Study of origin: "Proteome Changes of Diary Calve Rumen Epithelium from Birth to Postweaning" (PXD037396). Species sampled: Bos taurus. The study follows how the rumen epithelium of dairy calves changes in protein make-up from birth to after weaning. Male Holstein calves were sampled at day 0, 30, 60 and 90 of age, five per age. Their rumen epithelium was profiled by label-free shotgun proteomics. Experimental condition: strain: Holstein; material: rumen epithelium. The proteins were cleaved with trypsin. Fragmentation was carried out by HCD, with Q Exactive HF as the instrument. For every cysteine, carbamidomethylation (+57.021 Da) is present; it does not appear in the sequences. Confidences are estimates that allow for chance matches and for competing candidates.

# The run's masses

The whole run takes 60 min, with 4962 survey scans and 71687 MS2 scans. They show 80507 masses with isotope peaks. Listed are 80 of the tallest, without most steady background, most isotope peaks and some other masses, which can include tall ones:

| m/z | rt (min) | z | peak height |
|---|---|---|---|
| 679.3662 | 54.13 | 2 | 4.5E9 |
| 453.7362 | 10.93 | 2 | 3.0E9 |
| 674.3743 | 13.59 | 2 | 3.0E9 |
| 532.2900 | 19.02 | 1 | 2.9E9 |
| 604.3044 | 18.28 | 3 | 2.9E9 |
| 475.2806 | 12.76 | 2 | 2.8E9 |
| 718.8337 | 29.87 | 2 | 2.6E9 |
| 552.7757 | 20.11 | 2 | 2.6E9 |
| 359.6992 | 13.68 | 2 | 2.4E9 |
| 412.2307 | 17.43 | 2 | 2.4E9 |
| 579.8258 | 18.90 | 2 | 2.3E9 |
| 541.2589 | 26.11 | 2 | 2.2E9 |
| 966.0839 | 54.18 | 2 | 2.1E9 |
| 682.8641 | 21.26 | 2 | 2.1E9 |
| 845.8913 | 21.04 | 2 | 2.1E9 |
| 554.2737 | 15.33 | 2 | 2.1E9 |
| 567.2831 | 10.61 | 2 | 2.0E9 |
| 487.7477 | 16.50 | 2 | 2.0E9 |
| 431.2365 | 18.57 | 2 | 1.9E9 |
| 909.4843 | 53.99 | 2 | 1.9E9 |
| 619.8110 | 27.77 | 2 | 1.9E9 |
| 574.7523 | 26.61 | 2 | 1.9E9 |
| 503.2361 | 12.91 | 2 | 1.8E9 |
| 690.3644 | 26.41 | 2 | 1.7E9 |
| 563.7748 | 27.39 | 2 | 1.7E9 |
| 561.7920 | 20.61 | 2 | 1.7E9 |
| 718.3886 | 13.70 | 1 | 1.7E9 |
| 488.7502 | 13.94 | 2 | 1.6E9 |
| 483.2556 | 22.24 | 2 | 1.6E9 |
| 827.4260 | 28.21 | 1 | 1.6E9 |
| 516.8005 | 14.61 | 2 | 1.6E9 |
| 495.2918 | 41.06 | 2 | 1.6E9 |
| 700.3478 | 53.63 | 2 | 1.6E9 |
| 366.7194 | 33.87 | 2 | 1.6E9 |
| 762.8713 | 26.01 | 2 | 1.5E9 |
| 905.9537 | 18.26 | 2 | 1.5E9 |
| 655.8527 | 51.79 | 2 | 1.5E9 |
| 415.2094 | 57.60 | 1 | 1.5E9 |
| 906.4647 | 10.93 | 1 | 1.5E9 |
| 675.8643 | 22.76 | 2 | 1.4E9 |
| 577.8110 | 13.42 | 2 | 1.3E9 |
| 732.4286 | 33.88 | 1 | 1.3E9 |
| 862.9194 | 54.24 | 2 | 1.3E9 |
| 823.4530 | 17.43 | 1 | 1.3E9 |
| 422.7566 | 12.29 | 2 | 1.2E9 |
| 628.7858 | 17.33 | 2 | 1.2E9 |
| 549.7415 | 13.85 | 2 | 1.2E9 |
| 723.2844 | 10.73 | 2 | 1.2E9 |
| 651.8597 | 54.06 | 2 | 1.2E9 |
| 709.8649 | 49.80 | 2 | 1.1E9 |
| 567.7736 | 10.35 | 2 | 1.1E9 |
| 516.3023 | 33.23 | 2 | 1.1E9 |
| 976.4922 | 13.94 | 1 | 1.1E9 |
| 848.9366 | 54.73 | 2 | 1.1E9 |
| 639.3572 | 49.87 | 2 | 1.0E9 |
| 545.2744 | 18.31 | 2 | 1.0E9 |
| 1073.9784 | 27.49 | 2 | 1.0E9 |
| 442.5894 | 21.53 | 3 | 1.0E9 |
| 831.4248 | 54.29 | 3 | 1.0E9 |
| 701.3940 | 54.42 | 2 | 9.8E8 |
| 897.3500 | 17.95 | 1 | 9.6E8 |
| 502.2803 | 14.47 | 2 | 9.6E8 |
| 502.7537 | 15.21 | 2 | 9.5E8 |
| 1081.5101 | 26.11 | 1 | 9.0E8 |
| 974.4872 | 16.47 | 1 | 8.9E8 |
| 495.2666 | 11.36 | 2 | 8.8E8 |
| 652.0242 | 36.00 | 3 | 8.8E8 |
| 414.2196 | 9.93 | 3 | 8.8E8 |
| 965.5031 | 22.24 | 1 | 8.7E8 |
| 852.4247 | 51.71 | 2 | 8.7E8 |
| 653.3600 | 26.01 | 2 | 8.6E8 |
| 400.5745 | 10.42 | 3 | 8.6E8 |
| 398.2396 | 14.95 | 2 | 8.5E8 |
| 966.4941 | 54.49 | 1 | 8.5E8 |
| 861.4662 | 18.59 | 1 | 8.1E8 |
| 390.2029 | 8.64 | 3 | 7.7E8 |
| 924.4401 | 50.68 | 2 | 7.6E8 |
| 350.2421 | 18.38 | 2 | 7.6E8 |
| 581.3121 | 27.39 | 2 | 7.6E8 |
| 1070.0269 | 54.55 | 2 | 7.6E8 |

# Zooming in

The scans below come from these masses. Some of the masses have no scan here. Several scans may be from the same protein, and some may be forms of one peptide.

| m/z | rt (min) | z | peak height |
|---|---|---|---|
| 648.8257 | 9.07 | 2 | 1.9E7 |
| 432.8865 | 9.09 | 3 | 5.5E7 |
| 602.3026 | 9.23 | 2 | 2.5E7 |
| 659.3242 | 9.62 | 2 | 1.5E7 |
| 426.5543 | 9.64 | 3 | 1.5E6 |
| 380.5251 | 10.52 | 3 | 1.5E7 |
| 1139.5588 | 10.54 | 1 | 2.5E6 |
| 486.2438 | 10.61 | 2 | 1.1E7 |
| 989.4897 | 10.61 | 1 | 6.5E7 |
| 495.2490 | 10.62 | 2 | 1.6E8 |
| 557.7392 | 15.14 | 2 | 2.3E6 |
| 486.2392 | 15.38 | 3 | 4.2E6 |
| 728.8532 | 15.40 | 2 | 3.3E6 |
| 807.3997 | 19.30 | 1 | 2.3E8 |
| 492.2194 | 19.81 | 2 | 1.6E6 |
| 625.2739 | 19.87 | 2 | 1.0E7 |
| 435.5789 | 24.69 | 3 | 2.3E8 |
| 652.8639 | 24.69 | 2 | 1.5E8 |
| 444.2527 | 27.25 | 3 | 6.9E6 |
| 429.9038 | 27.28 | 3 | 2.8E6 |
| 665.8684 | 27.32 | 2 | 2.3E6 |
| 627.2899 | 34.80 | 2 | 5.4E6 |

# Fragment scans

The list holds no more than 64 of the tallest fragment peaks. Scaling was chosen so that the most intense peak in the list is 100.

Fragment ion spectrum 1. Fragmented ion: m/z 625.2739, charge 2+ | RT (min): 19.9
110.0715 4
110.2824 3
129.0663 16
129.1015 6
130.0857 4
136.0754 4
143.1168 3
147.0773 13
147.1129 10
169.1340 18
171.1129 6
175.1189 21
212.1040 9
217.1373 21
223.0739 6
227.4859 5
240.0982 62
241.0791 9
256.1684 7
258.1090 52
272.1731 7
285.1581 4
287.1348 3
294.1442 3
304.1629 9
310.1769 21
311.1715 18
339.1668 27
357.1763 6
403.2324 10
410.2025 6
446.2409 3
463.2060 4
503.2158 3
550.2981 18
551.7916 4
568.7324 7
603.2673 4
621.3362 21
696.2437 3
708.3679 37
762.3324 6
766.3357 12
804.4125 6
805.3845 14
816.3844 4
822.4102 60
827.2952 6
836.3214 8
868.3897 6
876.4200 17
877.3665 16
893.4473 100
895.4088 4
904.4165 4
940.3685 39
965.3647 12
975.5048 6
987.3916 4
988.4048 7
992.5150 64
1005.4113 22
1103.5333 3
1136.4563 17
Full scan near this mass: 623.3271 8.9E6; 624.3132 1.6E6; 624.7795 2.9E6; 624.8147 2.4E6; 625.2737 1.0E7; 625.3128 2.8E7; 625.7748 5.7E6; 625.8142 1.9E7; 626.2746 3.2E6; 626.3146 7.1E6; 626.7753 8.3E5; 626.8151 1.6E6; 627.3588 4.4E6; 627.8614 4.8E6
Interpretation: IMQDSVEDYK plus a sodium ion in place of a proton (+21.982 Da), site not determined
P(correct): 0.90
Close rivals: nothing close
From: KRT4 protein (KRT4, A4IFP2)
Fragment assignments:
110.0715 4 n/a
110.2824 3 n/a
129.0663 16 n/a
129.1015 6 y1-H2O
130.0857 4 y1-NH3
136.0754 4 immonium Y
143.1168 3 n/a
147.0773 13 n/a
147.1129 10 y1
169.1340 18 n/a
171.1129 6 n/a
175.1189 21 n/a
212.1040 9 n/a
217.1373 21 a2
223.0739 6 n/a
227.4859 5 n/a
240.0982 62 n/a
241.0791 9 n/a
256.1684 7 n/a
258.1090 52 n/a
272.1731 7 n/a
285.1581 4 n/a
287.1348 3 n/a
294.1442 3 n/a
304.1629 9 n/a
310.1769 21 y2
311.1715 18 n/a
339.1668 27 n/a
357.1763 6 n/a
403.2324 10 n/a
410.2025 6 n/a
446.2409 3 n/a
463.2060 4 n/a
503.2158 3 y8^2
550.2981 18 n/a
551.7916 4 n/a
568.7324 7 y9^2
603.2673 4 n/a
621.3362 21 n/a
696.2437 3 n/a
708.3679 37 n/a
762.3324 6 y6
766.3357 12 n/a
804.4125 6 n/a
805.3845 14 n/a
816.3844 4 n/a
822.4102 60 n/a
827.2952 6 n/a
836.3214 8 n/a
868.3897 6 n/a
876.4200 17 n/a
877.3665 16 y7
893.4473 100 n/a
895.4088 4 n/a
904.4165 4 n/a
940.3685 39 b8
965.3647 12 n/a
975.5048 6 n/a
987.3916 4 y8-H2O
988.4048 7 y8-NH3
992.5150 64 n/a
1005.4113 22 y8
1103.5333 3 n/a
1136.4563 17 y9

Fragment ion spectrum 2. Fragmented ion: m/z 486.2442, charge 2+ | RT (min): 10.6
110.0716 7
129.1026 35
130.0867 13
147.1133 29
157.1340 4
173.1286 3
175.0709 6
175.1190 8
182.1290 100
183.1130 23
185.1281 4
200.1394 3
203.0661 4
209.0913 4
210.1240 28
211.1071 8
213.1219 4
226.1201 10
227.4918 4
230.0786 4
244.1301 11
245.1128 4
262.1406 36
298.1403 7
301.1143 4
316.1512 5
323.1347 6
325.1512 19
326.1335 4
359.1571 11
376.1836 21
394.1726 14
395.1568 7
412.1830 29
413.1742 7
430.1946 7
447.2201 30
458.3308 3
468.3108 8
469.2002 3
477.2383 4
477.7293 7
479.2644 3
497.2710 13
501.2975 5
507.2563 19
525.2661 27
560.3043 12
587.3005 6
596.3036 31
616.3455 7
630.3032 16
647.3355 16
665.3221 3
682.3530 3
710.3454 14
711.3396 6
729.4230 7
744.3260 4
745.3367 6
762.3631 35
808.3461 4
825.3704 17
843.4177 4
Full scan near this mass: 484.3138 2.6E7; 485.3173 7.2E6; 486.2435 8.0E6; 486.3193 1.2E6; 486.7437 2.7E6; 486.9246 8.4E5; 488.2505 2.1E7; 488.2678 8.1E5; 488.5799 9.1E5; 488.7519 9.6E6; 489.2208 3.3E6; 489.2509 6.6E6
Interpretation: unidentified

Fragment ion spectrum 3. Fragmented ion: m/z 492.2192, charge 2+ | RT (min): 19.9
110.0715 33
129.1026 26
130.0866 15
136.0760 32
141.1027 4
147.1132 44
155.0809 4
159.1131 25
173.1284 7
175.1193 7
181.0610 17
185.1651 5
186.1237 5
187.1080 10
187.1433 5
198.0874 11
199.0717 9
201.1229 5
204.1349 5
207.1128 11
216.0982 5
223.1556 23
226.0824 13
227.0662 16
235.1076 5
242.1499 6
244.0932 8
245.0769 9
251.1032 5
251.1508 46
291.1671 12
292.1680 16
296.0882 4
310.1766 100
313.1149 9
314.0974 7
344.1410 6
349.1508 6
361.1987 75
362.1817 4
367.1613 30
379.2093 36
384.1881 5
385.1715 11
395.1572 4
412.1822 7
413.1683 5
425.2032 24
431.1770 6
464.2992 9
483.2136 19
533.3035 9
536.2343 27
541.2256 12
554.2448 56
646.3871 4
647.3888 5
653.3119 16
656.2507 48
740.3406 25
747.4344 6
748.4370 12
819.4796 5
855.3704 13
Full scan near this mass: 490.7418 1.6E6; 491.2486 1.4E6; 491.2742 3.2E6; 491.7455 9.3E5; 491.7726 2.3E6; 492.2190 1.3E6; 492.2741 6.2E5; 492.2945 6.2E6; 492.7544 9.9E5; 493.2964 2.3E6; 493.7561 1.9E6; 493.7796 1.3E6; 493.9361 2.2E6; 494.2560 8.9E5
Interpretation: QDSVEDYK
P(correct): 0.99
Close rivals: nothing close
From: KRT4 protein (KRT4, A4IFP2)
Fragment assignments:
110.0715 33 n/a
129.1026 26 y1-H2O
130.0866 15 y1-NH3
136.0760 32 immonium Y
141.1027 4 n/a
147.1132 44 y1
155.0809 4 n/a
159.1131 25 internal-SV-CO
173.1284 7 n/a
175.1193 7 n/a
181.0610 17 n/a
185.1651 5 n/a
186.1237 5 n/a
187.1080 10 internal-SV
187.1433 5 n/a
198.0874 11 n/a
199.0717 9 n/a
201.1229 5 n/a
204.1349 5 n/a
207.1128 11 n/a
216.0982 5 a2
223.1556 23 n/a
226.0824 13 b2-H2O
227.0662 16 b2-NH3
235.1076 5 n/a
242.1499 6 n/a
244.0932 8 b2
245.0769 9 internal-ED
251.1032 5 n/a
251.1508 46 n/a
291.1671 12 n/a
292.1680 16 y2-H2O
296.0882 4 n/a
310.1766 100 y2
313.1149 9 b3-H2O
314.0974 7 b3-NH3
344.1410 6 n/a
349.1508 6 n/a
361.1987 75 n/a
362.1817 4 n/a
367.1613 30 n/a
379.2093 36 n/a
384.1881 5 n/a
385.1715 11 n/a
395.1572 4 n/a
412.1822 7 b4-H2O
413.1683 5 b4-NH3
425.2032 24 y3
431.1770 6 internal-DSVE
464.2992 9 n/a
483.2136 19 p-H2O^2
533.3035 9 n/a
536.2343 27 y4-H2O
541.2256 12 b5-H2O
554.2448 56 y4
646.3871 4 n/a
647.3888 5 n/a
653.3119 16 y5
656.2507 48 b6-H2O
740.3406 25 y6
747.4344 6 n/a
748.4370 12 n/a
819.4796 5 n/a
855.3704 13 y7

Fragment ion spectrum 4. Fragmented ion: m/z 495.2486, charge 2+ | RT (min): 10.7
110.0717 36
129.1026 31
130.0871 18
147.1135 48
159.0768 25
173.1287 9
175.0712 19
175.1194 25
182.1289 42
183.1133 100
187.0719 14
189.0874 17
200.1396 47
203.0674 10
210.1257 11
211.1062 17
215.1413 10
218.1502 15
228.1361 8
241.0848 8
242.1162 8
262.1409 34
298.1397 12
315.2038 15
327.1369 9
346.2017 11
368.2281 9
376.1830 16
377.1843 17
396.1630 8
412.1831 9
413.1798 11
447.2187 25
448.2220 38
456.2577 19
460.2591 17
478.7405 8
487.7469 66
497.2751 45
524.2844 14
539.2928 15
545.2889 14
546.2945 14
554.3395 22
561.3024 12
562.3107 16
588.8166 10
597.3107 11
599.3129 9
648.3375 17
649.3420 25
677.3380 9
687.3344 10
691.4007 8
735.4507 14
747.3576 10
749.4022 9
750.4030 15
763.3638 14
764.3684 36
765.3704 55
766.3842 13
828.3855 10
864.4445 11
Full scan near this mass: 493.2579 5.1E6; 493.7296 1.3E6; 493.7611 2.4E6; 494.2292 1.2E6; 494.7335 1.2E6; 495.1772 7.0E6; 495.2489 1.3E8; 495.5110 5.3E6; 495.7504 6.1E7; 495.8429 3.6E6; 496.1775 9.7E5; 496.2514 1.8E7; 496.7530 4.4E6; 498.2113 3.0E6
Interpretation: QVDSLANDK
P(correct): 0.99
Close rivals: nothing close
From: KRT4 protein (KRT4, A4IFP2)
Fragment assignments:
110.0717 36 n/a
129.1026 31 y1-H2O
130.0871 18 y1-NH3
147.1135 48 y1
159.0768 25 n/a
173.1287 9 n/a
175.0712 19 n/a
175.1194 25 n/a
182.1289 42 n/a
183.1133 100 n/a
187.0719 14 n/a
189.0874 17 n/a
200.1396 47 a2
203.0674 10 n/a
210.1257 11 b2-H2O
211.1062 17 b2-NH3
215.1413 10 n/a
218.1502 15 n/a
228.1361 8 b2
241.0848 8 n/a
242.1162 8 n/a
262.1409 34 y2
298.1397 12 n/a
315.2038 15 n/a
327.1369 9 n/a
346.2017 11 n/a
368.2281 9 n/a
376.1830 16 y3
377.1843 17 n/a
396.1630 8 n/a
412.1831 9 b4-H2O
413.1798 11 n/a
447.2187 25 y4
448.2220 38 n/a
456.2577 19 n/a
460.2591 17 n/a
478.7405 8 n/a
487.7469 66 n/a
497.2751 45 n/a
524.2844 14 n/a
539.2928 15 n/a
545.2889 14 n/a
546.2945 14 n/a
554.3395 22 n/a
561.3024 12 n/a
562.3107 16 n/a
588.8166 10 n/a
597.3107 11 n/a
599.3129 9 n/a
648.3375 17 n/a
649.3420 25 n/a
677.3380 9 n/a
687.3344 10 n/a
691.4007 8 n/a
735.4507 14 n/a
747.3576 10 n/a
749.4022 9 n/a
750.4030 15 n/a
763.3638 14 n/a
764.3684 36 n/a
765.3704 55 n/a
766.3842 13 n/a
828.3855 10 n/a
864.4445 11 n/a

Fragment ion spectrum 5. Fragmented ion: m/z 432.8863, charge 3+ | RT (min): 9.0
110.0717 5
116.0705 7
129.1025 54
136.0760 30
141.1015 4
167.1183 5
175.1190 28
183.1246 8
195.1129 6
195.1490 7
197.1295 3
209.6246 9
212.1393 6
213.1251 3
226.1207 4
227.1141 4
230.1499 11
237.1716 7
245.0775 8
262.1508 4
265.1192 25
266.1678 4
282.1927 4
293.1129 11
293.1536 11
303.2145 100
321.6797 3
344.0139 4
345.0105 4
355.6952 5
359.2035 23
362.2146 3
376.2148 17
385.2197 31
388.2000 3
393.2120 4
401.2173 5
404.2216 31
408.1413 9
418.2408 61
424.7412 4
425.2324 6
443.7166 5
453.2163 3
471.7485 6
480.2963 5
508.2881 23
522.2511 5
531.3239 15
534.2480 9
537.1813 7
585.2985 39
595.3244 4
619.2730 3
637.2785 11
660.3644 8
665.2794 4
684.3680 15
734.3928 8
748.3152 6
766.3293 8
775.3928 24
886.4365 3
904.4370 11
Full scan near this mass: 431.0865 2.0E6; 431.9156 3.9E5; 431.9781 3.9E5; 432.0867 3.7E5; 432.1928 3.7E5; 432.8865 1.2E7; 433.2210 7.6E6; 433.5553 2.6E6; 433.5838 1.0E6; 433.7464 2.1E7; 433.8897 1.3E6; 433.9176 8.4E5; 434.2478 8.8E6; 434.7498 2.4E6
Interpretation: TKYEDEIN(deam)KR
P(correct): 0.95
Close rivals: nothing close
From: KRT4 protein (KRT4, A4IFP2)
Fragment assignments:
110.0717 5 n/a
116.0705 7 n/a
129.1025 54 n/a
136.0760 30 immonium Y
141.1015 4 n/a
167.1183 5 n/a
175.1190 28 y1
183.1246 8 n/a
195.1129 6 n/a
195.1490 7 n/a
197.1295 3 n/a
209.6246 9 y3^2
212.1393 6 b2-H2O
213.1251 3 b2-NH3
226.1207 4 n/a
227.1141 4 n/a
230.1499 11 b2
237.1716 7 n/a
245.0775 8 internal-ED
262.1508 4 n/a
265.1192 25 internal-YE-CO
266.1678 4 y4^2
282.1927 4 n/a
293.1129 11 internal-YE
293.1536 11 n/a
303.2145 100 y2
321.6797 3 y5-H2O^2
344.0139 4 n/a
345.0105 4 n/a
355.6952 5 n/a
359.2035 23 n/a
362.2146 3 n/a
376.2148 17 n/a
385.2197 31 n/a
388.2000 3 y6^2
393.2120 4 b3
401.2173 5 y3-NH3
404.2216 31 n/a
408.1413 9 internal-YED
418.2408 61 y3
424.7412 4 n/a
425.2324 6 n/a
443.7166 5 y7-H2O^2
453.2163 3 n/a
471.7485 6 n/a
480.2963 5 n/a
508.2881 23 n/a
522.2511 5 b4
531.3239 15 y4
534.2480 9 y8^2
537.1813 7 internal-YEDE
585.2985 39 n/a
595.3244 4 n/a
619.2730 3 b5-H2O
637.2785 11 b5
660.3644 8 y5
665.2794 4 n/a
684.3680 15 n/a
734.3928 8 n/a
748.3152 6 b6-H2O
766.3293 8 b6
775.3928 24 y6
886.4365 3 y7-H2O
904.4370 11 y7

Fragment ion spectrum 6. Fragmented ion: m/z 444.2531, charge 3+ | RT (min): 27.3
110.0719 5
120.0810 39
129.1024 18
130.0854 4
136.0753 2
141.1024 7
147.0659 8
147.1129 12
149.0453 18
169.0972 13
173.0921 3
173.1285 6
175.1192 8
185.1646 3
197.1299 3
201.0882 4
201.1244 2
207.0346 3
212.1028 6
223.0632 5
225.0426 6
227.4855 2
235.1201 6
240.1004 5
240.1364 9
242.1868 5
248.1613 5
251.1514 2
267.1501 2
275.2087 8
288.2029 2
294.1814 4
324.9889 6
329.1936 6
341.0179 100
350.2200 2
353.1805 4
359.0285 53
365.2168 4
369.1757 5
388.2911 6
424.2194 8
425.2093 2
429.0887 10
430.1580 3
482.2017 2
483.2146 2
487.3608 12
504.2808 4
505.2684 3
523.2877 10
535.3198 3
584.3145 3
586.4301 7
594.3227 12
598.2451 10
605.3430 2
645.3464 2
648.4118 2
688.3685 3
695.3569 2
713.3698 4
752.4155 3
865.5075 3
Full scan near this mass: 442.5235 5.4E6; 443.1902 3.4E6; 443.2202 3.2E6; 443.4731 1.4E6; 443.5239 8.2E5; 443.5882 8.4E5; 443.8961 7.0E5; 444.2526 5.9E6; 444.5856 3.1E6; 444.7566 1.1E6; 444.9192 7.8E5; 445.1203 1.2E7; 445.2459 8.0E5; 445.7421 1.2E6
Interpretation: (+26)-AAAENDFVVLKK
P(correct): 0.85
Close rivals: nothing close
From: KRT4 protein (KRT4, A4IFP2)
Fragment assignments:
110.0719 5 n/a
120.0810 39 immonium F
129.1024 18 y1-H2O
130.0854 4 y1-NH3
136.0753 2 n/a
141.1024 7 a2
147.0659 8 n/a
147.1129 12 y1
149.0453 18 n/a
169.0972 13 b2
173.0921 3 n/a
173.1285 6 n/a
175.1192 8 n/a
185.1646 3 n/a
197.1299 3 n/a
201.0882 4 n/a
201.1244 2 n/a
207.0346 3 n/a
212.1028 6 n/a
223.0632 5 n/a
225.0426 6 n/a
227.4855 2 n/a
235.1201 6 n/a
240.1004 5 n/a
240.1364 9 b3
242.1868 5 n/a
248.1613 5 n/a
251.1514 2 n/a
267.1501 2 n/a
275.2087 8 y2
288.2029 2 n/a
294.1814 4 n/a
324.9889 6 n/a
329.1936 6 n/a
341.0179 100 n/a
350.2200 2 n/a
353.1805 4 n/a
359.0285 53 n/a
365.2168 4 n/a
369.1757 5 b4
388.2911 6 y3
424.2194 8 n/a
425.2093 2 n/a
429.0887 10 n/a
430.1580 3 internal-AEND
482.2017 2 n/a
483.2146 2 b5
487.3608 12 y4
504.2808 4 n/a
505.2684 3 n/a
523.2877 10 n/a
535.3198 3 n/a
584.3145 3 b11-NH3^2
586.4301 7 y5
594.3227 12 n/a
598.2451 10 b6
605.3430 2 n/a
645.3464 2 n/a
648.4118 2 n/a
688.3685 3 n/a
695.3569 2 n/a
713.3698 4 n/a
752.4155 3 n/a
865.5075 3 n/a

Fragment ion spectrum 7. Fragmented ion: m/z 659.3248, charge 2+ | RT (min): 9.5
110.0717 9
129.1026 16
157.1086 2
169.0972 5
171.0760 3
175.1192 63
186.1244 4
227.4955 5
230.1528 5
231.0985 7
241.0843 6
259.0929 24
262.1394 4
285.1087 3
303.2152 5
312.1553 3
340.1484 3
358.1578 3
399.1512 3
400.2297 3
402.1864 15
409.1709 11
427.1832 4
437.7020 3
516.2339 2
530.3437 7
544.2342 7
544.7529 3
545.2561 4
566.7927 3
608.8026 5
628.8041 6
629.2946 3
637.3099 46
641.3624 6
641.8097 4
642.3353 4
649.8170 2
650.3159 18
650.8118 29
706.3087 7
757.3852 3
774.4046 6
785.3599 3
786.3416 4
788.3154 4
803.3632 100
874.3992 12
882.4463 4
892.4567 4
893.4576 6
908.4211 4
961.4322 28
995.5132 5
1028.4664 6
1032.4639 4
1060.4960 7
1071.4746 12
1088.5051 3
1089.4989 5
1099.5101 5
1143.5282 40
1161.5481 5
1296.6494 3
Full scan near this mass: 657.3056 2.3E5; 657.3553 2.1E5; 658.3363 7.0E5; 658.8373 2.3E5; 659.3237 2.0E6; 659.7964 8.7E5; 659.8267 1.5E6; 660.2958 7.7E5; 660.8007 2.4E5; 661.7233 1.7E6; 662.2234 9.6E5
Relative to scan 5, this peptide measures about 21.00 Da heavier. Recurring here: scan 5's b2, y1 and y2. Shifted by that mass, divided by the ion's charge: that scan's y8^2 to 544.7529.
Interpretation: TKYEDEINKR + a sodium ion in place of a proton (+21.982 Da) (site open)
P(correct): 0.90
Close rivals: nothing close
From: KRT4 protein (KRT4, A4IFP2)
Fragment assignments:
110.0717 9 n/a
129.1026 16 n/a
157.1086 2 y1-H2O
169.0972 5 n/a
171.0760 3 n/a
175.1192 63 y1
186.1244 4 n/a
227.4955 5 n/a
230.1528 5 b2
231.0985 7 n/a
241.0843 6 n/a
259.0929 24 n/a
262.1394 4 n/a
285.1087 3 n/a
303.2152 5 y2
312.1553 3 n/a
340.1484 3 n/a
358.1578 3 n/a
399.1512 3 n/a
400.2297 3 y3-NH3
402.1864 15 n/a
409.1709 11 n/a
427.1832 4 n/a
437.7020 3 n/a
516.2339 2 n/a
530.3437 7 y4
544.2342 7 b4
544.7529 3 y8^2
545.2561 4 y8^2 M+1
566.7927 3 n/a
608.8026 5 y9^2
628.8041 6 n/a
629.2946 3 n/a
637.3099 46 n/a
641.3624 6 y5-H2O
641.8097 4 n/a
642.3353 4 n/a
649.8170 2 n/a
650.3159 18 p-H2O^2
650.8118 29 p-NH3^2
706.3087 7 n/a
757.3852 3 y6-NH3
774.4046 6 y6
785.3599 3 n/a
786.3416 4 n/a
788.3154 4 b6
803.3632 100 n/a
874.3992 12 n/a
882.4463 4 n/a
892.4567 4 n/a
893.4576 6 n/a
908.4211 4 y7-NH3
961.4322 28 n/a
995.5132 5 n/a
1028.4664 6 n/a
1032.4639 4 n/a
1060.4960 7 n/a
1071.4746 12 y8-NH3
1088.5051 3 y8
1089.4989 5 n/a
1099.5101 5 n/a
1143.5282 40 b9
1161.5481 5 n/a
1296.6494 3 n/a

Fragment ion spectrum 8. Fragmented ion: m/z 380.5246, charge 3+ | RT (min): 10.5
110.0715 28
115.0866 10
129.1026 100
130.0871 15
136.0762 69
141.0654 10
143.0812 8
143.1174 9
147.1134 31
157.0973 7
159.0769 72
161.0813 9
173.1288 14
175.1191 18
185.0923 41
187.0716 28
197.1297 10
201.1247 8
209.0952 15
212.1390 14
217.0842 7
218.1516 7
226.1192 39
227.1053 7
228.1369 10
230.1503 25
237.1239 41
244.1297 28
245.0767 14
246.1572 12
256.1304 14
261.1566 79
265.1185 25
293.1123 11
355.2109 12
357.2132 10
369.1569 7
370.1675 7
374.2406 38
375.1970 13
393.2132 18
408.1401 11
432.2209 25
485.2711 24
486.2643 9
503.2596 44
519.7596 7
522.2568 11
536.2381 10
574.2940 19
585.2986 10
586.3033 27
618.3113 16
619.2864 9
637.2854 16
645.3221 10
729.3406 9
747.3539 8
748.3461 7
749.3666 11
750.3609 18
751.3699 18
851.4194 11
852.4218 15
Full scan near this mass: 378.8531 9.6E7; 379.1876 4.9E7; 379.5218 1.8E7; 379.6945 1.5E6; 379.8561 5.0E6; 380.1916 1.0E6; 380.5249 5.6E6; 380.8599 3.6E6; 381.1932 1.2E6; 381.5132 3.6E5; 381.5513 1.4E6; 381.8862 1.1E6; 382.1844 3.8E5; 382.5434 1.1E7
Compared with scan 5, the neutral mass is about 157.09 Da lighter. Shared peaks include that scan's b2, b3, b4 and b5. Shifted by that mass: that scan's y3 to 261.1566 (y2 here), y4 to 374.2406 (y3 here), y6 to 618.3113 (y5 here), y7 to 747.3539 (y6 here).
Interpretation: TKYEDEINK
P(correct): 0.99
Close rivals: nothing close
From: KRT4 protein (KRT4, A4IFP2)
Fragment assignments:
110.0715 28 n/a
115.0866 10 n/a
129.1026 100 y1-H2O
130.0871 15 y1-NH3
136.0762 69 immonium Y
141.0654 10 n/a
143.0812 8 n/a
143.1174 9 n/a
147.1134 31 y1
157.0973 7 n/a
159.0769 72 n/a
161.0813 9 n/a
173.1288 14 n/a
175.1191 18 n/a
185.0923 41 n/a
187.0716 28 n/a
197.1297 10 n/a
201.1247 8 n/a
209.0952 15 n/a
212.1390 14 b2-H2O
217.0842 7 n/a
218.1516 7 n/a
226.1192 39 n/a
227.1053 7 n/a
228.1369 10 n/a
230.1503 25 b2
237.1239 41 n/a
244.1297 28 y2-NH3
245.0767 14 n/a
246.1572 12 n/a
256.1304 14 n/a
261.1566 79 y2
265.1185 25 n/a
293.1123 11 n/a
355.2109 12 n/a
357.2132 10 y3-NH3
369.1569 7 n/a
370.1675 7 n/a
374.2406 38 y3
375.1970 13 n/a
393.2132 18 b3
408.1401 11 internal-YED
432.2209 25 n/a
485.2711 24 y4-H2O
486.2643 9 n/a
503.2596 44 n/a
519.7596 7 y8^2
522.2568 11 b4
536.2381 10 internal-KYED
574.2940 19 n/a
585.2986 10 n/a
586.3033 27 n/a
618.3113 16 y5
619.2864 9 n/a
637.2854 16 b5
645.3221 10 n/a
729.3406 9 y6-H2O
747.3539 8 y6
748.3461 7 n/a
749.3666 11 n/a
750.3609 18 n/a
751.3699 18 n/a
851.4194 11 n/a
852.4218 15 n/a

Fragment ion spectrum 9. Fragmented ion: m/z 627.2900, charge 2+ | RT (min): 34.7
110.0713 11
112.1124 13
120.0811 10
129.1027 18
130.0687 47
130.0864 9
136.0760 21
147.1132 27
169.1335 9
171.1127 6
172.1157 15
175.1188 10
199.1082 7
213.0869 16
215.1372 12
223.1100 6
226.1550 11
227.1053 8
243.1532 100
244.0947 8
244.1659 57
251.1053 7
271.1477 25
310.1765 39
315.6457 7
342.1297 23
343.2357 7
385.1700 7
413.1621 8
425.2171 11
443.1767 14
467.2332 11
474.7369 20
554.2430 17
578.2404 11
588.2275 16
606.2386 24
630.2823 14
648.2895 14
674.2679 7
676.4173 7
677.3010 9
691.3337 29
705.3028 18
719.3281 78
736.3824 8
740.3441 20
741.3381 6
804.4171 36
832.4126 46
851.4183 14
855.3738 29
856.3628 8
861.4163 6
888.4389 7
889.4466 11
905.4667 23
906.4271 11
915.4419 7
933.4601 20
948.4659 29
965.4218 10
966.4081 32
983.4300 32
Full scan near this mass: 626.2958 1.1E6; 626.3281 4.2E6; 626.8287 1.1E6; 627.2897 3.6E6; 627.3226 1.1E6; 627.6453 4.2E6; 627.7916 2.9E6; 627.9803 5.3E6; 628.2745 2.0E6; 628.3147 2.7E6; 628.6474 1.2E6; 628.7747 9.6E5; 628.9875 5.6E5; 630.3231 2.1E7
Against scan 3, the neutral mass is about 270.14 Da heavier. The peaks in common include that scan's y1, y2, y4, y6 and y7.
Interpretation: (+26)-IMQDSVEDYK
P(correct): 0.80
Close rivals: nothing close
From: KRT4 protein (KRT4, A4IFP2), if the peptide is right
Fragment assignments:
110.0713 11 n/a
112.1124 13 a1
120.0811 10 n/a
129.1027 18 y1-H2O
130.0687 47 n/a
130.0864 9 y1-NH3
136.0760 21 immonium Y
147.1132 27 y1
169.1335 9 n/a
171.1127 6 n/a
172.1157 15 n/a
175.1188 10 n/a
199.1082 7 n/a
213.0869 16 n/a
215.1372 12 n/a
223.1100 6 n/a
226.1550 11 n/a
227.1053 8 n/a
243.1532 100 a2
244.0947 8 n/a
244.1659 57 n/a
251.1053 7 n/a
271.1477 25 b2
310.1765 39 y2
315.6457 7 n/a
342.1297 23 n/a
343.2357 7 n/a
385.1700 7 n/a
413.1621 8 n/a
425.2171 11 n/a
443.1767 14 n/a
467.2332 11 n/a
474.7369 20 n/a
554.2430 17 y4
578.2404 11 n/a
588.2275 16 n/a
606.2386 24 n/a
630.2823 14 n/a
648.2895 14 n/a
674.2679 7 n/a
676.4173 7 n/a
677.3010 9 n/a
691.3337 29 n/a
705.3028 18 n/a
719.3281 78 n/a
736.3824 8 n/a
740.3441 20 y6
741.3381 6 n/a
804.4171 36 n/a
832.4126 46 n/a
851.4183 14 n/a
855.3738 29 y7
856.3628 8 n/a
861.4163 6 n/a
888.4389 7 n/a
889.4466 11 n/a
905.4667 23 n/a
906.4271 11 n/a
915.4419 7 n/a
933.4601 20 n/a
948.4659 29 n/a
965.4218 10 y8-H2O
966.4081 32 y8-NH3
983.4300 32 y8

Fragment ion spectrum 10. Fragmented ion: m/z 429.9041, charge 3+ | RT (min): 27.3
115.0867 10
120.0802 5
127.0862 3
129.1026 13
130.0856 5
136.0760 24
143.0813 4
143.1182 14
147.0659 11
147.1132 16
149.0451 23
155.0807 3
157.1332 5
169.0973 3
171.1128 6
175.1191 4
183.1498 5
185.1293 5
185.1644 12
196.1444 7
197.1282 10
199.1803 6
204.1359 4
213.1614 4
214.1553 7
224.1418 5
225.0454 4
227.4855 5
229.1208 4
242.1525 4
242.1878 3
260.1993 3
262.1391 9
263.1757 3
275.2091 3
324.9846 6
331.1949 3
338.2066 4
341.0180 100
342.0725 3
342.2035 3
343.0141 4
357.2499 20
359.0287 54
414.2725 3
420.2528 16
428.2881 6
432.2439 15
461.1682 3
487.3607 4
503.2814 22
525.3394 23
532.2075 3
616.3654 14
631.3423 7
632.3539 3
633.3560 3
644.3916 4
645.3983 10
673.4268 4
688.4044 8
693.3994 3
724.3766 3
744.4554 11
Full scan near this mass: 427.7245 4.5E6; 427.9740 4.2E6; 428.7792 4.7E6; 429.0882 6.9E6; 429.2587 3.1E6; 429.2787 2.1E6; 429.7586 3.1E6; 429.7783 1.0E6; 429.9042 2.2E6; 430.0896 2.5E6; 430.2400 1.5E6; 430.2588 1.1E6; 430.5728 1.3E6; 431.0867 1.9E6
Interpretation: AAAEN(-nh3)DFVVLKK
P(correct): 0.35
Close rivals: nothing close
From: KRT4 protein (KRT4, A4IFP2), if the peptide is right
Fragment assignments:
115.0867 10 a2
120.0802 5 immonium F
127.0862 3 n/a
129.1026 13 y1-H2O
130.0856 5 y1-NH3
136.0760 24 n/a
143.0813 4 b2
143.1182 14 n/a
147.0659 11 n/a
147.1132 16 y1
149.0451 23 n/a
155.0807 3 n/a
157.1332 5 n/a
169.0973 3 n/a
171.1128 6 n/a
175.1191 4 n/a
183.1498 5 n/a
185.1293 5 n/a
185.1644 12 n/a
196.1444 7 n/a
197.1282 10 n/a
199.1803 6 n/a
204.1359 4 n/a
213.1614 4 n/a
214.1553 7 n/a
224.1418 5 n/a
225.0454 4 n/a
227.4855 5 n/a
229.1208 4 n/a
242.1525 4 n/a
242.1878 3 n/a
260.1993 3 n/a
262.1391 9 n/a
263.1757 3 n/a
275.2091 3 y2
324.9846 6 n/a
331.1949 3 n/a
338.2066 4 n/a
341.0180 100 n/a
342.0725 3 n/a
342.2035 3 n/a
343.0141 4 n/a
357.2499 20 n/a
359.0287 54 n/a
414.2725 3 n/a
420.2528 16 n/a
428.2881 6 n/a
432.2439 15 n/a
461.1682 3 n/a
487.3607 4 y4
503.2814 22 n/a
525.3394 23 n/a
532.2075 3 n/a
616.3654 14 n/a
631.3423 7 n/a
632.3539 3 n/a
633.3560 3 n/a
644.3916 4 n/a
645.3983 10 n/a
673.4268 4 n/a
688.4044 8 n/a
693.3994 3 n/a
724.3766 3 n/a
744.4554 11 n/a

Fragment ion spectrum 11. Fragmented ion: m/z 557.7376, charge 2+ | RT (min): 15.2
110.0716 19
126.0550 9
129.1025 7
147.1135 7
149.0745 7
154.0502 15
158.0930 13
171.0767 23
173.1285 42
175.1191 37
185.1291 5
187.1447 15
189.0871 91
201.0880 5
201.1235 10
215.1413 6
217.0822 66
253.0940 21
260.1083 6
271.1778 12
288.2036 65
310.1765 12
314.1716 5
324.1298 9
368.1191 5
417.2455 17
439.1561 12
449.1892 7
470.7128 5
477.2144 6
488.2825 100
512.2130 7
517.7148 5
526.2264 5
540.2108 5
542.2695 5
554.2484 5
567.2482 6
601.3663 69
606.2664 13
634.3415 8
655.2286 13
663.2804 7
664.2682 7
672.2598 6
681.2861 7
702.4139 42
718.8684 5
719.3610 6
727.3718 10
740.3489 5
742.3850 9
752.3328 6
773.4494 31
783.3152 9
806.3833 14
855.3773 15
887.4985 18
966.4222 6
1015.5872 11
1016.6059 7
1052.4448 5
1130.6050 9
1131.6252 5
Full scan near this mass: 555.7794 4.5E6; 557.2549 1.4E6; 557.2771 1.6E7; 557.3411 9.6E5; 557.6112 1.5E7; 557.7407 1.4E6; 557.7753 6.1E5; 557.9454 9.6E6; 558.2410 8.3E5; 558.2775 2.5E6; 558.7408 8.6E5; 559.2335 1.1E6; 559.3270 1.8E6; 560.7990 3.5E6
Compared with scan 3, this peptide measures about 131.04 Da heavier. Shared peaks include scan 3's y1, y2, y4, y6 and y7.
Interpretation: MQDSVEDYK
P(correct): 0.80
Close rivals: nothing close
From: KRT4 protein (KRT4, A4IFP2), if the peptide is right
Fragment assignments:
110.0716 19 n/a
126.0550 9 n/a
129.1025 7 y1-H2O
147.1135 7 y1
149.0745 7 n/a
154.0502 15 n/a
158.0930 13 n/a
171.0767 23 n/a
173.1285 42 n/a
175.1191 37 n/a
185.1291 5 n/a
187.1447 15 n/a
189.0871 91 n/a
201.0880 5 n/a
201.1235 10 n/a
215.1413 6 n/a
217.0822 66 n/a
253.0940 21 n/a
260.1083 6 b2
271.1778 12 n/a
288.2036 65 n/a
310.1765 12 y2
314.1716 5 n/a
324.1298 9 n/a
368.1191 5 n/a
417.2455 17 n/a
439.1561 12 n/a
449.1892 7 n/a
470.7128 5 n/a
477.2144 6 n/a
488.2825 100 n/a
512.2130 7 n/a
517.7148 5 n/a
526.2264 5 n/a
540.2108 5 n/a
542.2695 5 n/a
554.2484 5 y4
567.2482 6 n/a
601.3663 69 n/a
606.2664 13 n/a
634.3415 8 n/a
655.2286 13 n/a
663.2804 7 n/a
664.2682 7 n/a
672.2598 6 n/a
681.2861 7 n/a
702.4139 42 n/a
718.8684 5 n/a
719.3610 6 n/a
727.3718 10 n/a
740.3489 5 y6
742.3850 9 n/a
752.3328 6 n/a
773.4494 31 n/a
783.3152 9 n/a
806.3833 14 n/a
855.3773 15 y7
887.4985 18 n/a
966.4222 6 n/a
1015.5872 11 n/a
1016.6059 7 n/a
1052.4448 5 n/a
1130.6050 9 n/a
1131.6252 5 n/a

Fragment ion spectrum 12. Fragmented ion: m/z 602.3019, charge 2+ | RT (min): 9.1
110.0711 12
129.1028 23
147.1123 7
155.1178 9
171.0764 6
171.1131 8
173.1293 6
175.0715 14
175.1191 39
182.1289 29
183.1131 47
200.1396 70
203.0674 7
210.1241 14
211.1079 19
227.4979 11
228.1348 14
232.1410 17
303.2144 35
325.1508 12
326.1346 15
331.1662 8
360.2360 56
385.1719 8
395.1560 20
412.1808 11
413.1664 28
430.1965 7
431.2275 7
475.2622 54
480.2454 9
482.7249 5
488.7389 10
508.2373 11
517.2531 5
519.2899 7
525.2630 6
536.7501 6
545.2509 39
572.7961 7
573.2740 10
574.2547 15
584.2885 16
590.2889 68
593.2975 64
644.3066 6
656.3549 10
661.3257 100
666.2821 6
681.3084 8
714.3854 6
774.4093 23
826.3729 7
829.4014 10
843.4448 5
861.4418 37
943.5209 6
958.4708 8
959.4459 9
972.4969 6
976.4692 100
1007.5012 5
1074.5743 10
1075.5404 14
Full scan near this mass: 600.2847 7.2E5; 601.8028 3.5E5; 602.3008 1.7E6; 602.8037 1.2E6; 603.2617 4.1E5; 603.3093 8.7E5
Against scan 4, the neutral mass is about 214.11 Da heavier. Shared peaks include that scan's b2. Moved by the same mass: that scan's y3 to 590.2889 (y5 here), y4 to 661.3257 (y6 here).
Interpretation: QVDSLAN(deam)DKGR
P(correct): 0.99
Close rivals: nothing close
From: KRT4 protein (KRT4, A4IFP2)
Fragment assignments:
110.0711 12 n/a
129.1028 23 n/a
147.1123 7 n/a
155.1178 9 n/a
171.0764 6 n/a
171.1131 8 n/a
173.1293 6 n/a
175.0715 14 internal-DS-CO
175.1191 39 y1
182.1289 29 n/a
183.1131 47 n/a
200.1396 70 a2
203.0674 7 internal-DS
210.1241 14 b2-H2O
211.1079 19 b2-NH3
227.4979 11 n/a
228.1348 14 b2
232.1410 17 y2
303.2144 35 n/a
325.1508 12 b3-H2O
326.1346 15 b3-NH3
331.1662 8 y6^2
360.2360 56 y3
385.1719 8 n/a
395.1560 20 n/a
412.1808 11 b4-H2O
413.1664 28 b4-NH3
430.1965 7 b4
431.2275 7 y8^2
475.2622 54 y4
480.2454 9 n/a
482.7249 5 n/a
488.7389 10 y9^2
508.2373 11 n/a
517.2531 5 n/a
519.2899 7 n/a
525.2630 6 b5-H2O
536.7501 6 n/a
545.2509 39 n/a
572.7961 7 n/a
573.2740 10 n/a
574.2547 15 n/a
584.2885 16 n/a
590.2889 68 y5
593.2975 64 p-H2O^2
644.3066 6 y6-NH3
656.3549 10 n/a
661.3257 100 y6
666.2821 6 n/a
681.3084 8 n/a
714.3854 6 n/a
774.4093 23 y7
826.3729 7 n/a
829.4014 10 n/a
843.4448 5 n/a
861.4418 37 y8
943.5209 6 n/a
958.4708 8 n/a
959.4459 9 y9-NH3
972.4969 6 n/a
976.4692 100 y9
1007.5012 5 n/a
1074.5743 10 n/a
1075.5404 14 y10

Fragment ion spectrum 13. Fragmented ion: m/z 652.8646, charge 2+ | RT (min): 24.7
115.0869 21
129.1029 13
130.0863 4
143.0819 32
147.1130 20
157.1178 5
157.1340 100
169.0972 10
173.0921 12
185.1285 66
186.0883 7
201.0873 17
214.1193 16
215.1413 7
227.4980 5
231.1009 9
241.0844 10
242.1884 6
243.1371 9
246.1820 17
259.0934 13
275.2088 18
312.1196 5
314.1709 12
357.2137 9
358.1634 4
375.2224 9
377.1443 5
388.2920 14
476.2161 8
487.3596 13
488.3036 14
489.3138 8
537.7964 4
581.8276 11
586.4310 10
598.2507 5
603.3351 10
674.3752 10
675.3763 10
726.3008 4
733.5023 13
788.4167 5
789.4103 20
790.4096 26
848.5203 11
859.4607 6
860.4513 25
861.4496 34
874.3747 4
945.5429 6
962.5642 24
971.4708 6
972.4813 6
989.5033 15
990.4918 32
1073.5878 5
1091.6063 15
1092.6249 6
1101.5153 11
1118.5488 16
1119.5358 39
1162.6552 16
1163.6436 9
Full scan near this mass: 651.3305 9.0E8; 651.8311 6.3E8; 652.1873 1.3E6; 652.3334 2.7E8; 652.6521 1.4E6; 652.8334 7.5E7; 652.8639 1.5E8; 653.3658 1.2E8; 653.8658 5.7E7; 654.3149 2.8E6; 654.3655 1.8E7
Against scan 6, the neutral mass is about 26.02 Da lighter. The peaks in common include scan 6's y1, y2, y3, y4 and y5. Moved by the same mass: that scan's b3 to 214.1193.
Interpretation: AAAENDFVVLKK
P(correct): 0.99
Close rivals: nothing close
From: KRT4 protein (KRT4, A4IFP2)
Fragment assignments:
115.0869 21 a2
129.1029 13 y1-H2O
130.0863 4 y1-NH3
143.0819 32 b2
147.1130 20 y1
157.1178 5 n/a
157.1340 100 n/a
169.0972 10 n/a
173.0921 12 n/a
185.1285 66 n/a
186.0883 7 n/a
201.0873 17 n/a
214.1193 16 b3
215.1413 7 n/a
227.4980 5 n/a
231.1009 9 n/a
241.0844 10 n/a
242.1884 6 n/a
243.1371 9 n/a
246.1820 17 n/a
259.0934 13 n/a
275.2088 18 y2
312.1196 5 n/a
314.1709 12 n/a
357.2137 9 n/a
358.1634 4 n/a
375.2224 9 n/a
377.1443 5 internal-NDF
388.2920 14 y3
476.2161 8 internal-NDFV
487.3596 13 y4
488.3036 14 n/a
489.3138 8 n/a
537.7964 4 y9-NH3^2
581.8276 11 y10^2
586.4310 10 y5
598.2507 5 n/a
603.3351 10 n/a
674.3752 10 n/a
675.3763 10 n/a
726.3008 4 n/a
733.5023 13 y6
788.4167 5 n/a
789.4103 20 n/a
790.4096 26 n/a
848.5203 11 y7
859.4607 6 n/a
860.4513 25 n/a
861.4496 34 n/a
874.3747 4 n/a
945.5429 6 y8-NH3
962.5642 24 y8
971.4708 6 n/a
972.4813 6 n/a
989.5033 15 n/a
990.4918 32 n/a
1073.5878 5 y9-H2O
1091.6063 15 y9
1092.6249 6 n/a
1101.5153 11 n/a
1118.5488 16 n/a
1119.5358 39 n/a
1162.6552 16 y10
1163.6436 9 n/a

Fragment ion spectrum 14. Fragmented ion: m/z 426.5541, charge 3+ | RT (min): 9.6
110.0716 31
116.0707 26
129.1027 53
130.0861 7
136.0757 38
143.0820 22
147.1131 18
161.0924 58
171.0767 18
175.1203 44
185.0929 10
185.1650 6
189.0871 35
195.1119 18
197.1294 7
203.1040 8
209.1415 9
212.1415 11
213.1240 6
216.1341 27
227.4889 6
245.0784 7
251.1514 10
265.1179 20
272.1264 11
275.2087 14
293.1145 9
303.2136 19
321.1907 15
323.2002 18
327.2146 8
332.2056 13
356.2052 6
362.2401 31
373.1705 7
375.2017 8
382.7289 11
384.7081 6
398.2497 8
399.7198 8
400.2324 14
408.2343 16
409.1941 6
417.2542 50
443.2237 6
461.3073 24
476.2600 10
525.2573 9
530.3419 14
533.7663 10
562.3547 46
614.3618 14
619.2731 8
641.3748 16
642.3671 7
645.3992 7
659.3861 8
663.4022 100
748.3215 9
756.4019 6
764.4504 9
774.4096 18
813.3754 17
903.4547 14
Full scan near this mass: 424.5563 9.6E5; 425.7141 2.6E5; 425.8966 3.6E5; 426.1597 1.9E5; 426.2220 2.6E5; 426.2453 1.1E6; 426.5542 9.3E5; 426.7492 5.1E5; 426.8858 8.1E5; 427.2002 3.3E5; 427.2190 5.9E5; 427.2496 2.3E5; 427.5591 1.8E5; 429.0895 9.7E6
Compared with scan 7, the neutral mass is about 39.99 Da lighter. Shared peaks include scan 7's y1, y2, y4 and y6. Shifted by that mass: scan 7's b6 to 748.3215.
Interpretation: T(-h2o)KYEDEINKR
P(correct): 0.85
Close rivals: nothing close
From: KRT4 protein (KRT4, A4IFP2)
Fragment assignments:
110.0716 31 n/a
116.0707 26 n/a
129.1027 53 n/a
130.0861 7 n/a
136.0757 38 immonium Y
143.0820 22 n/a
147.1131 18 n/a
161.0924 58 n/a
171.0767 18 n/a
175.1203 44 y1
185.0929 10 n/a
185.1650 6 n/a
189.0871 35 n/a
195.1119 18 b2-NH3
197.1294 7 n/a
203.1040 8 n/a
209.1415 9 n/a
212.1415 11 b2
213.1240 6 n/a
216.1341 27 n/a
227.4889 6 n/a
245.0784 7 n/a
251.1514 10 n/a
265.1179 20 n/a
272.1264 11 n/a
275.2087 14 n/a
293.1145 9 n/a
303.2136 19 y2
321.1907 15 y5-H2O^2
323.2002 18 n/a
327.2146 8 n/a
332.2056 13 n/a
356.2052 6 n/a
362.2401 31 n/a
373.1705 7 n/a
375.2017 8 b3
382.7289 11 n/a
384.7081 6 n/a
398.2497 8 n/a
399.7198 8 n/a
400.2324 14 y3-NH3
408.2343 16 n/a
409.1941 6 n/a
417.2542 50 y3
443.2237 6 y7-H2O^2
461.3073 24 n/a
476.2600 10 n/a
525.2573 9 y8-NH3^2
530.3419 14 y4
533.7663 10 y8^2
562.3547 46 n/a
614.3618 14 n/a
619.2731 8 b5
641.3748 16 y5-H2O
642.3671 7 y5-NH3
645.3992 7 n/a
659.3861 8 y5
663.4022 100 n/a
748.3215 9 b6
756.4019 6 y6-H2O
764.4504 9 n/a
774.4096 18 y6
813.3754 17 n/a
903.4547 14 y7

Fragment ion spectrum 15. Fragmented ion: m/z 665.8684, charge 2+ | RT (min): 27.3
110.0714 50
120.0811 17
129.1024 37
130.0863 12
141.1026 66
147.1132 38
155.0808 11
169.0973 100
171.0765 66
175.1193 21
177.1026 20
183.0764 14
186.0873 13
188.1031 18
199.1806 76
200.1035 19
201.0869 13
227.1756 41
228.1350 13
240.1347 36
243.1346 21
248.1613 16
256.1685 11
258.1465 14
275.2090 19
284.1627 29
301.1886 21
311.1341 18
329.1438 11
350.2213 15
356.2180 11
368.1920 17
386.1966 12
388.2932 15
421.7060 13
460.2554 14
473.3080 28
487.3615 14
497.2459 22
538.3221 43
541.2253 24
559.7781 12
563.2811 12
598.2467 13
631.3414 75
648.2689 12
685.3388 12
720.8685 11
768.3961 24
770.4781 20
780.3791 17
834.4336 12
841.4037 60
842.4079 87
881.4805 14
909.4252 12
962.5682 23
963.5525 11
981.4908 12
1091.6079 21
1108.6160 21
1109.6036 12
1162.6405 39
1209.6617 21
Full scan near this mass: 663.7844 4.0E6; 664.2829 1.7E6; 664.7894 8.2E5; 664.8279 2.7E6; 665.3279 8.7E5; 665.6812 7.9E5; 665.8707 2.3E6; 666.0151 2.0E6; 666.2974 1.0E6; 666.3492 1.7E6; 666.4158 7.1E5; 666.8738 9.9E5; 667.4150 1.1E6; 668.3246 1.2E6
Same neutral mass as scan 6, at another charge and at about the same time. Recurring here: scan 6's b2, b3, b6, y1, y2, y3 and y4.
Interpretation: (+26)-AAAENDFVVLKK
P(correct): 0.80
Close rivals: nothing close
From: KRT4 protein (KRT4, A4IFP2), if the peptide is right
Fragment assignments:
110.0714 50 n/a
120.0811 17 immonium F
129.1024 37 y1-H2O
130.0863 12 y1-NH3
141.1026 66 a2
147.1132 38 y1
155.0808 11 n/a
169.0973 100 b2
171.0765 66 n/a
175.1193 21 n/a
177.1026 20 n/a
183.0764 14 n/a
186.0873 13 n/a
188.1031 18 n/a
199.1806 76 n/a
200.1035 19 n/a
201.0869 13 n/a
227.1756 41 n/a
228.1350 13 n/a
240.1347 36 b3
243.1346 21 n/a
248.1613 16 n/a
256.1685 11 n/a
258.1465 14 n/a
275.2090 19 y2
284.1627 29 n/a
301.1886 21 n/a
311.1341 18 n/a
329.1438 11 n/a
350.2213 15 n/a
356.2180 11 n/a
368.1920 17 n/a
386.1966 12 n/a
388.2932 15 y3
421.7060 13 n/a
460.2554 14 n/a
473.3080 28 n/a
487.3615 14 y4
497.2459 22 n/a
538.3221 43 n/a
541.2253 24 n/a
559.7781 12 n/a
563.2811 12 n/a
598.2467 13 b6
631.3414 75 n/a
648.2689 12 n/a
685.3388 12 n/a
720.8685 11 n/a
768.3961 24 n/a
770.4781 20 n/a
780.3791 17 n/a
834.4336 12 n/a
841.4037 60 n/a
842.4079 87 n/a
881.4805 14 n/a
909.4252 12 n/a
962.5682 23 y8
963.5525 11 n/a
981.4908 12 n/a
1091.6079 21 y9
1108.6160 21 n/a
1109.6036 12 n/a
1162.6405 39 y10
1209.6617 21 n/a

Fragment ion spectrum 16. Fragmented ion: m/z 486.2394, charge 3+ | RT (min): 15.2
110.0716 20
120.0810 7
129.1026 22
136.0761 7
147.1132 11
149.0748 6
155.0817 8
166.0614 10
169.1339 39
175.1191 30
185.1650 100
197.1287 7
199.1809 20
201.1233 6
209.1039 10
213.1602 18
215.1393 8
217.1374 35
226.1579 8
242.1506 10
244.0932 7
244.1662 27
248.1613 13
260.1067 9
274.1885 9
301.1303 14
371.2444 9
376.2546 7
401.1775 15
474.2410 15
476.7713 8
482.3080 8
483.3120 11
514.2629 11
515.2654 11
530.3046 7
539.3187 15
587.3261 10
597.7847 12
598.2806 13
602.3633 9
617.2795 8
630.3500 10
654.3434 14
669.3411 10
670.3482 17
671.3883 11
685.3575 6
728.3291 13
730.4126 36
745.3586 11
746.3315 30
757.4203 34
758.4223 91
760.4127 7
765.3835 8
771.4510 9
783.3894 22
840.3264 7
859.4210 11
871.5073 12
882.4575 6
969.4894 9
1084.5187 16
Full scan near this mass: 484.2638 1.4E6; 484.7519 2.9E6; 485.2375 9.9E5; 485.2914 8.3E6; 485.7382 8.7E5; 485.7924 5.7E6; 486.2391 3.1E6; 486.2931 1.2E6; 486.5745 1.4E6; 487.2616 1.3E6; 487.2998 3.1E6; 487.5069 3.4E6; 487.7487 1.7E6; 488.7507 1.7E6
Relative to scan 1, this peptide measures about 207.16 Da heavier. Recurring here: scan 1's y1. Shifted by that mass: scan 1's y6 to 969.4894 (y8 here), y7 to 1084.5187 (y9 here).
Interpretation: IMQDSVEDYKTK
P(correct): 0.99
Close rivals: nothing close
From: KRT4 protein (KRT4, A4IFP2)
Fragment assignments:
110.0716 20 n/a
120.0810 7 n/a
129.1026 22 y1-H2O
136.0761 7 immonium Y
147.1132 11 y1
149.0748 6 n/a
155.0817 8 n/a
166.0614 10 n/a
169.1339 39 n/a
175.1191 30 n/a
185.1650 100 n/a
197.1287 7 n/a
199.1809 20 n/a
201.1233 6 n/a
209.1039 10 n/a
213.1602 18 n/a
215.1393 8 n/a
217.1374 35 a2
226.1579 8 n/a
242.1506 10 n/a
244.0932 7 n/a
244.1662 27 n/a
248.1613 13 y2
260.1067 9 n/a
274.1885 9 n/a
301.1303 14 n/a
371.2444 9 n/a
376.2546 7 y3
401.1775 15 n/a
474.2410 15 n/a
476.7713 8 n/a
482.3080 8 n/a
483.3120 11 n/a
514.2629 11 n/a
515.2654 11 n/a
530.3046 7 n/a
539.3187 15 y4
587.3261 10 n/a
597.7847 12 y10-H2O^2
598.2806 13 y10-NH3^2
602.3633 9 n/a
617.2795 8 n/a
630.3500 10 n/a
654.3434 14 y5
669.3411 10 n/a
670.3482 17 n/a
671.3883 11 n/a
685.3575 6 n/a
728.3291 13 n/a
730.4126 36 n/a
745.3586 11 n/a
746.3315 30 n/a
757.4203 34 n/a
758.4223 91 n/a
760.4127 7 n/a
765.3835 8 y6-H2O
771.4510 9 n/a
783.3894 22 y6
840.3264 7 n/a
859.4210 11 n/a
871.5073 12 n/a
882.4575 6 y7
969.4894 9 y8
1084.5187 16 y9

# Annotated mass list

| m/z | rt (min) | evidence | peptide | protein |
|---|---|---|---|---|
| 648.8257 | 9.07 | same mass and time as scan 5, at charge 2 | TKYEDEIN(deam)KR | KRT4 |
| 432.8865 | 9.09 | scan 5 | TKYEDEIN(deam)KR | KRT4 |
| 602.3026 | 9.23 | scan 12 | QVDSLAN(deam)DKGR | KRT4 |
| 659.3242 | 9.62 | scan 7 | TKYEDEINKR, carrying a sodium ion in place of a proton (+21.982 Da) at an undetermined site | KRT4 |
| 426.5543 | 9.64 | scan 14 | T(-h2o)KYEDEINKR | KRT4 |
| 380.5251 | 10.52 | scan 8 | TKYEDEINK | KRT4 |
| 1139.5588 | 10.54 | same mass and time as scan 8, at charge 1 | TKYEDEINK | KRT4 |
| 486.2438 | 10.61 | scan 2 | no label | - |
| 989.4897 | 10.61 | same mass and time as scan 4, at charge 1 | QVDSLANDK | KRT4 |
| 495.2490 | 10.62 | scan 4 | QVDSLANDK | KRT4 |
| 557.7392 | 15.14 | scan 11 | MQDSVEDYK (uncertain) | KRT4, if the peptide is right |
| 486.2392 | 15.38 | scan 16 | IMQDSVEDYKTK | KRT4 |
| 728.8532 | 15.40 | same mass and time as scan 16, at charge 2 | IMQDSVEDYKTK | KRT4 |
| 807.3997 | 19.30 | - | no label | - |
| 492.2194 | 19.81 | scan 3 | QDSVEDYK | KRT4 |
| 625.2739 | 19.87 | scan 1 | IMQDSVEDYK plus a sodium ion in place of a proton (+21.982 Da), site not determined | KRT4 |
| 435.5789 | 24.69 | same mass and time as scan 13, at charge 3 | AAAENDFVVLKK | KRT4 |
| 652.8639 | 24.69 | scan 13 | AAAENDFVVLKK | KRT4 |
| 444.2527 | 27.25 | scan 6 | (+26)-AAAENDFVVLKK | KRT4 |
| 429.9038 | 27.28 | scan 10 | AAAEN(-nh3)DFVVLKK (only a guess) | KRT4, if the peptide is right |
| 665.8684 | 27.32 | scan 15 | (+26)-AAAENDFVVLKK (uncertain) | KRT4, if the peptide is right |
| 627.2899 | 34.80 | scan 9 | (+26)-IMQDSVEDYK (uncertain) | KRT4, if the peptide is right |

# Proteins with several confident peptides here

- Scans 1, 3, 4, 5, 6, 7, 8, 12, 13, 14 and 16: 8 peptides of KRT4 protein (KRT4, A4IFP2). These scans cover residues 208-218 and 225-256 of its 549 residues. Scans 9, 10, 11 and 15 may belong here too.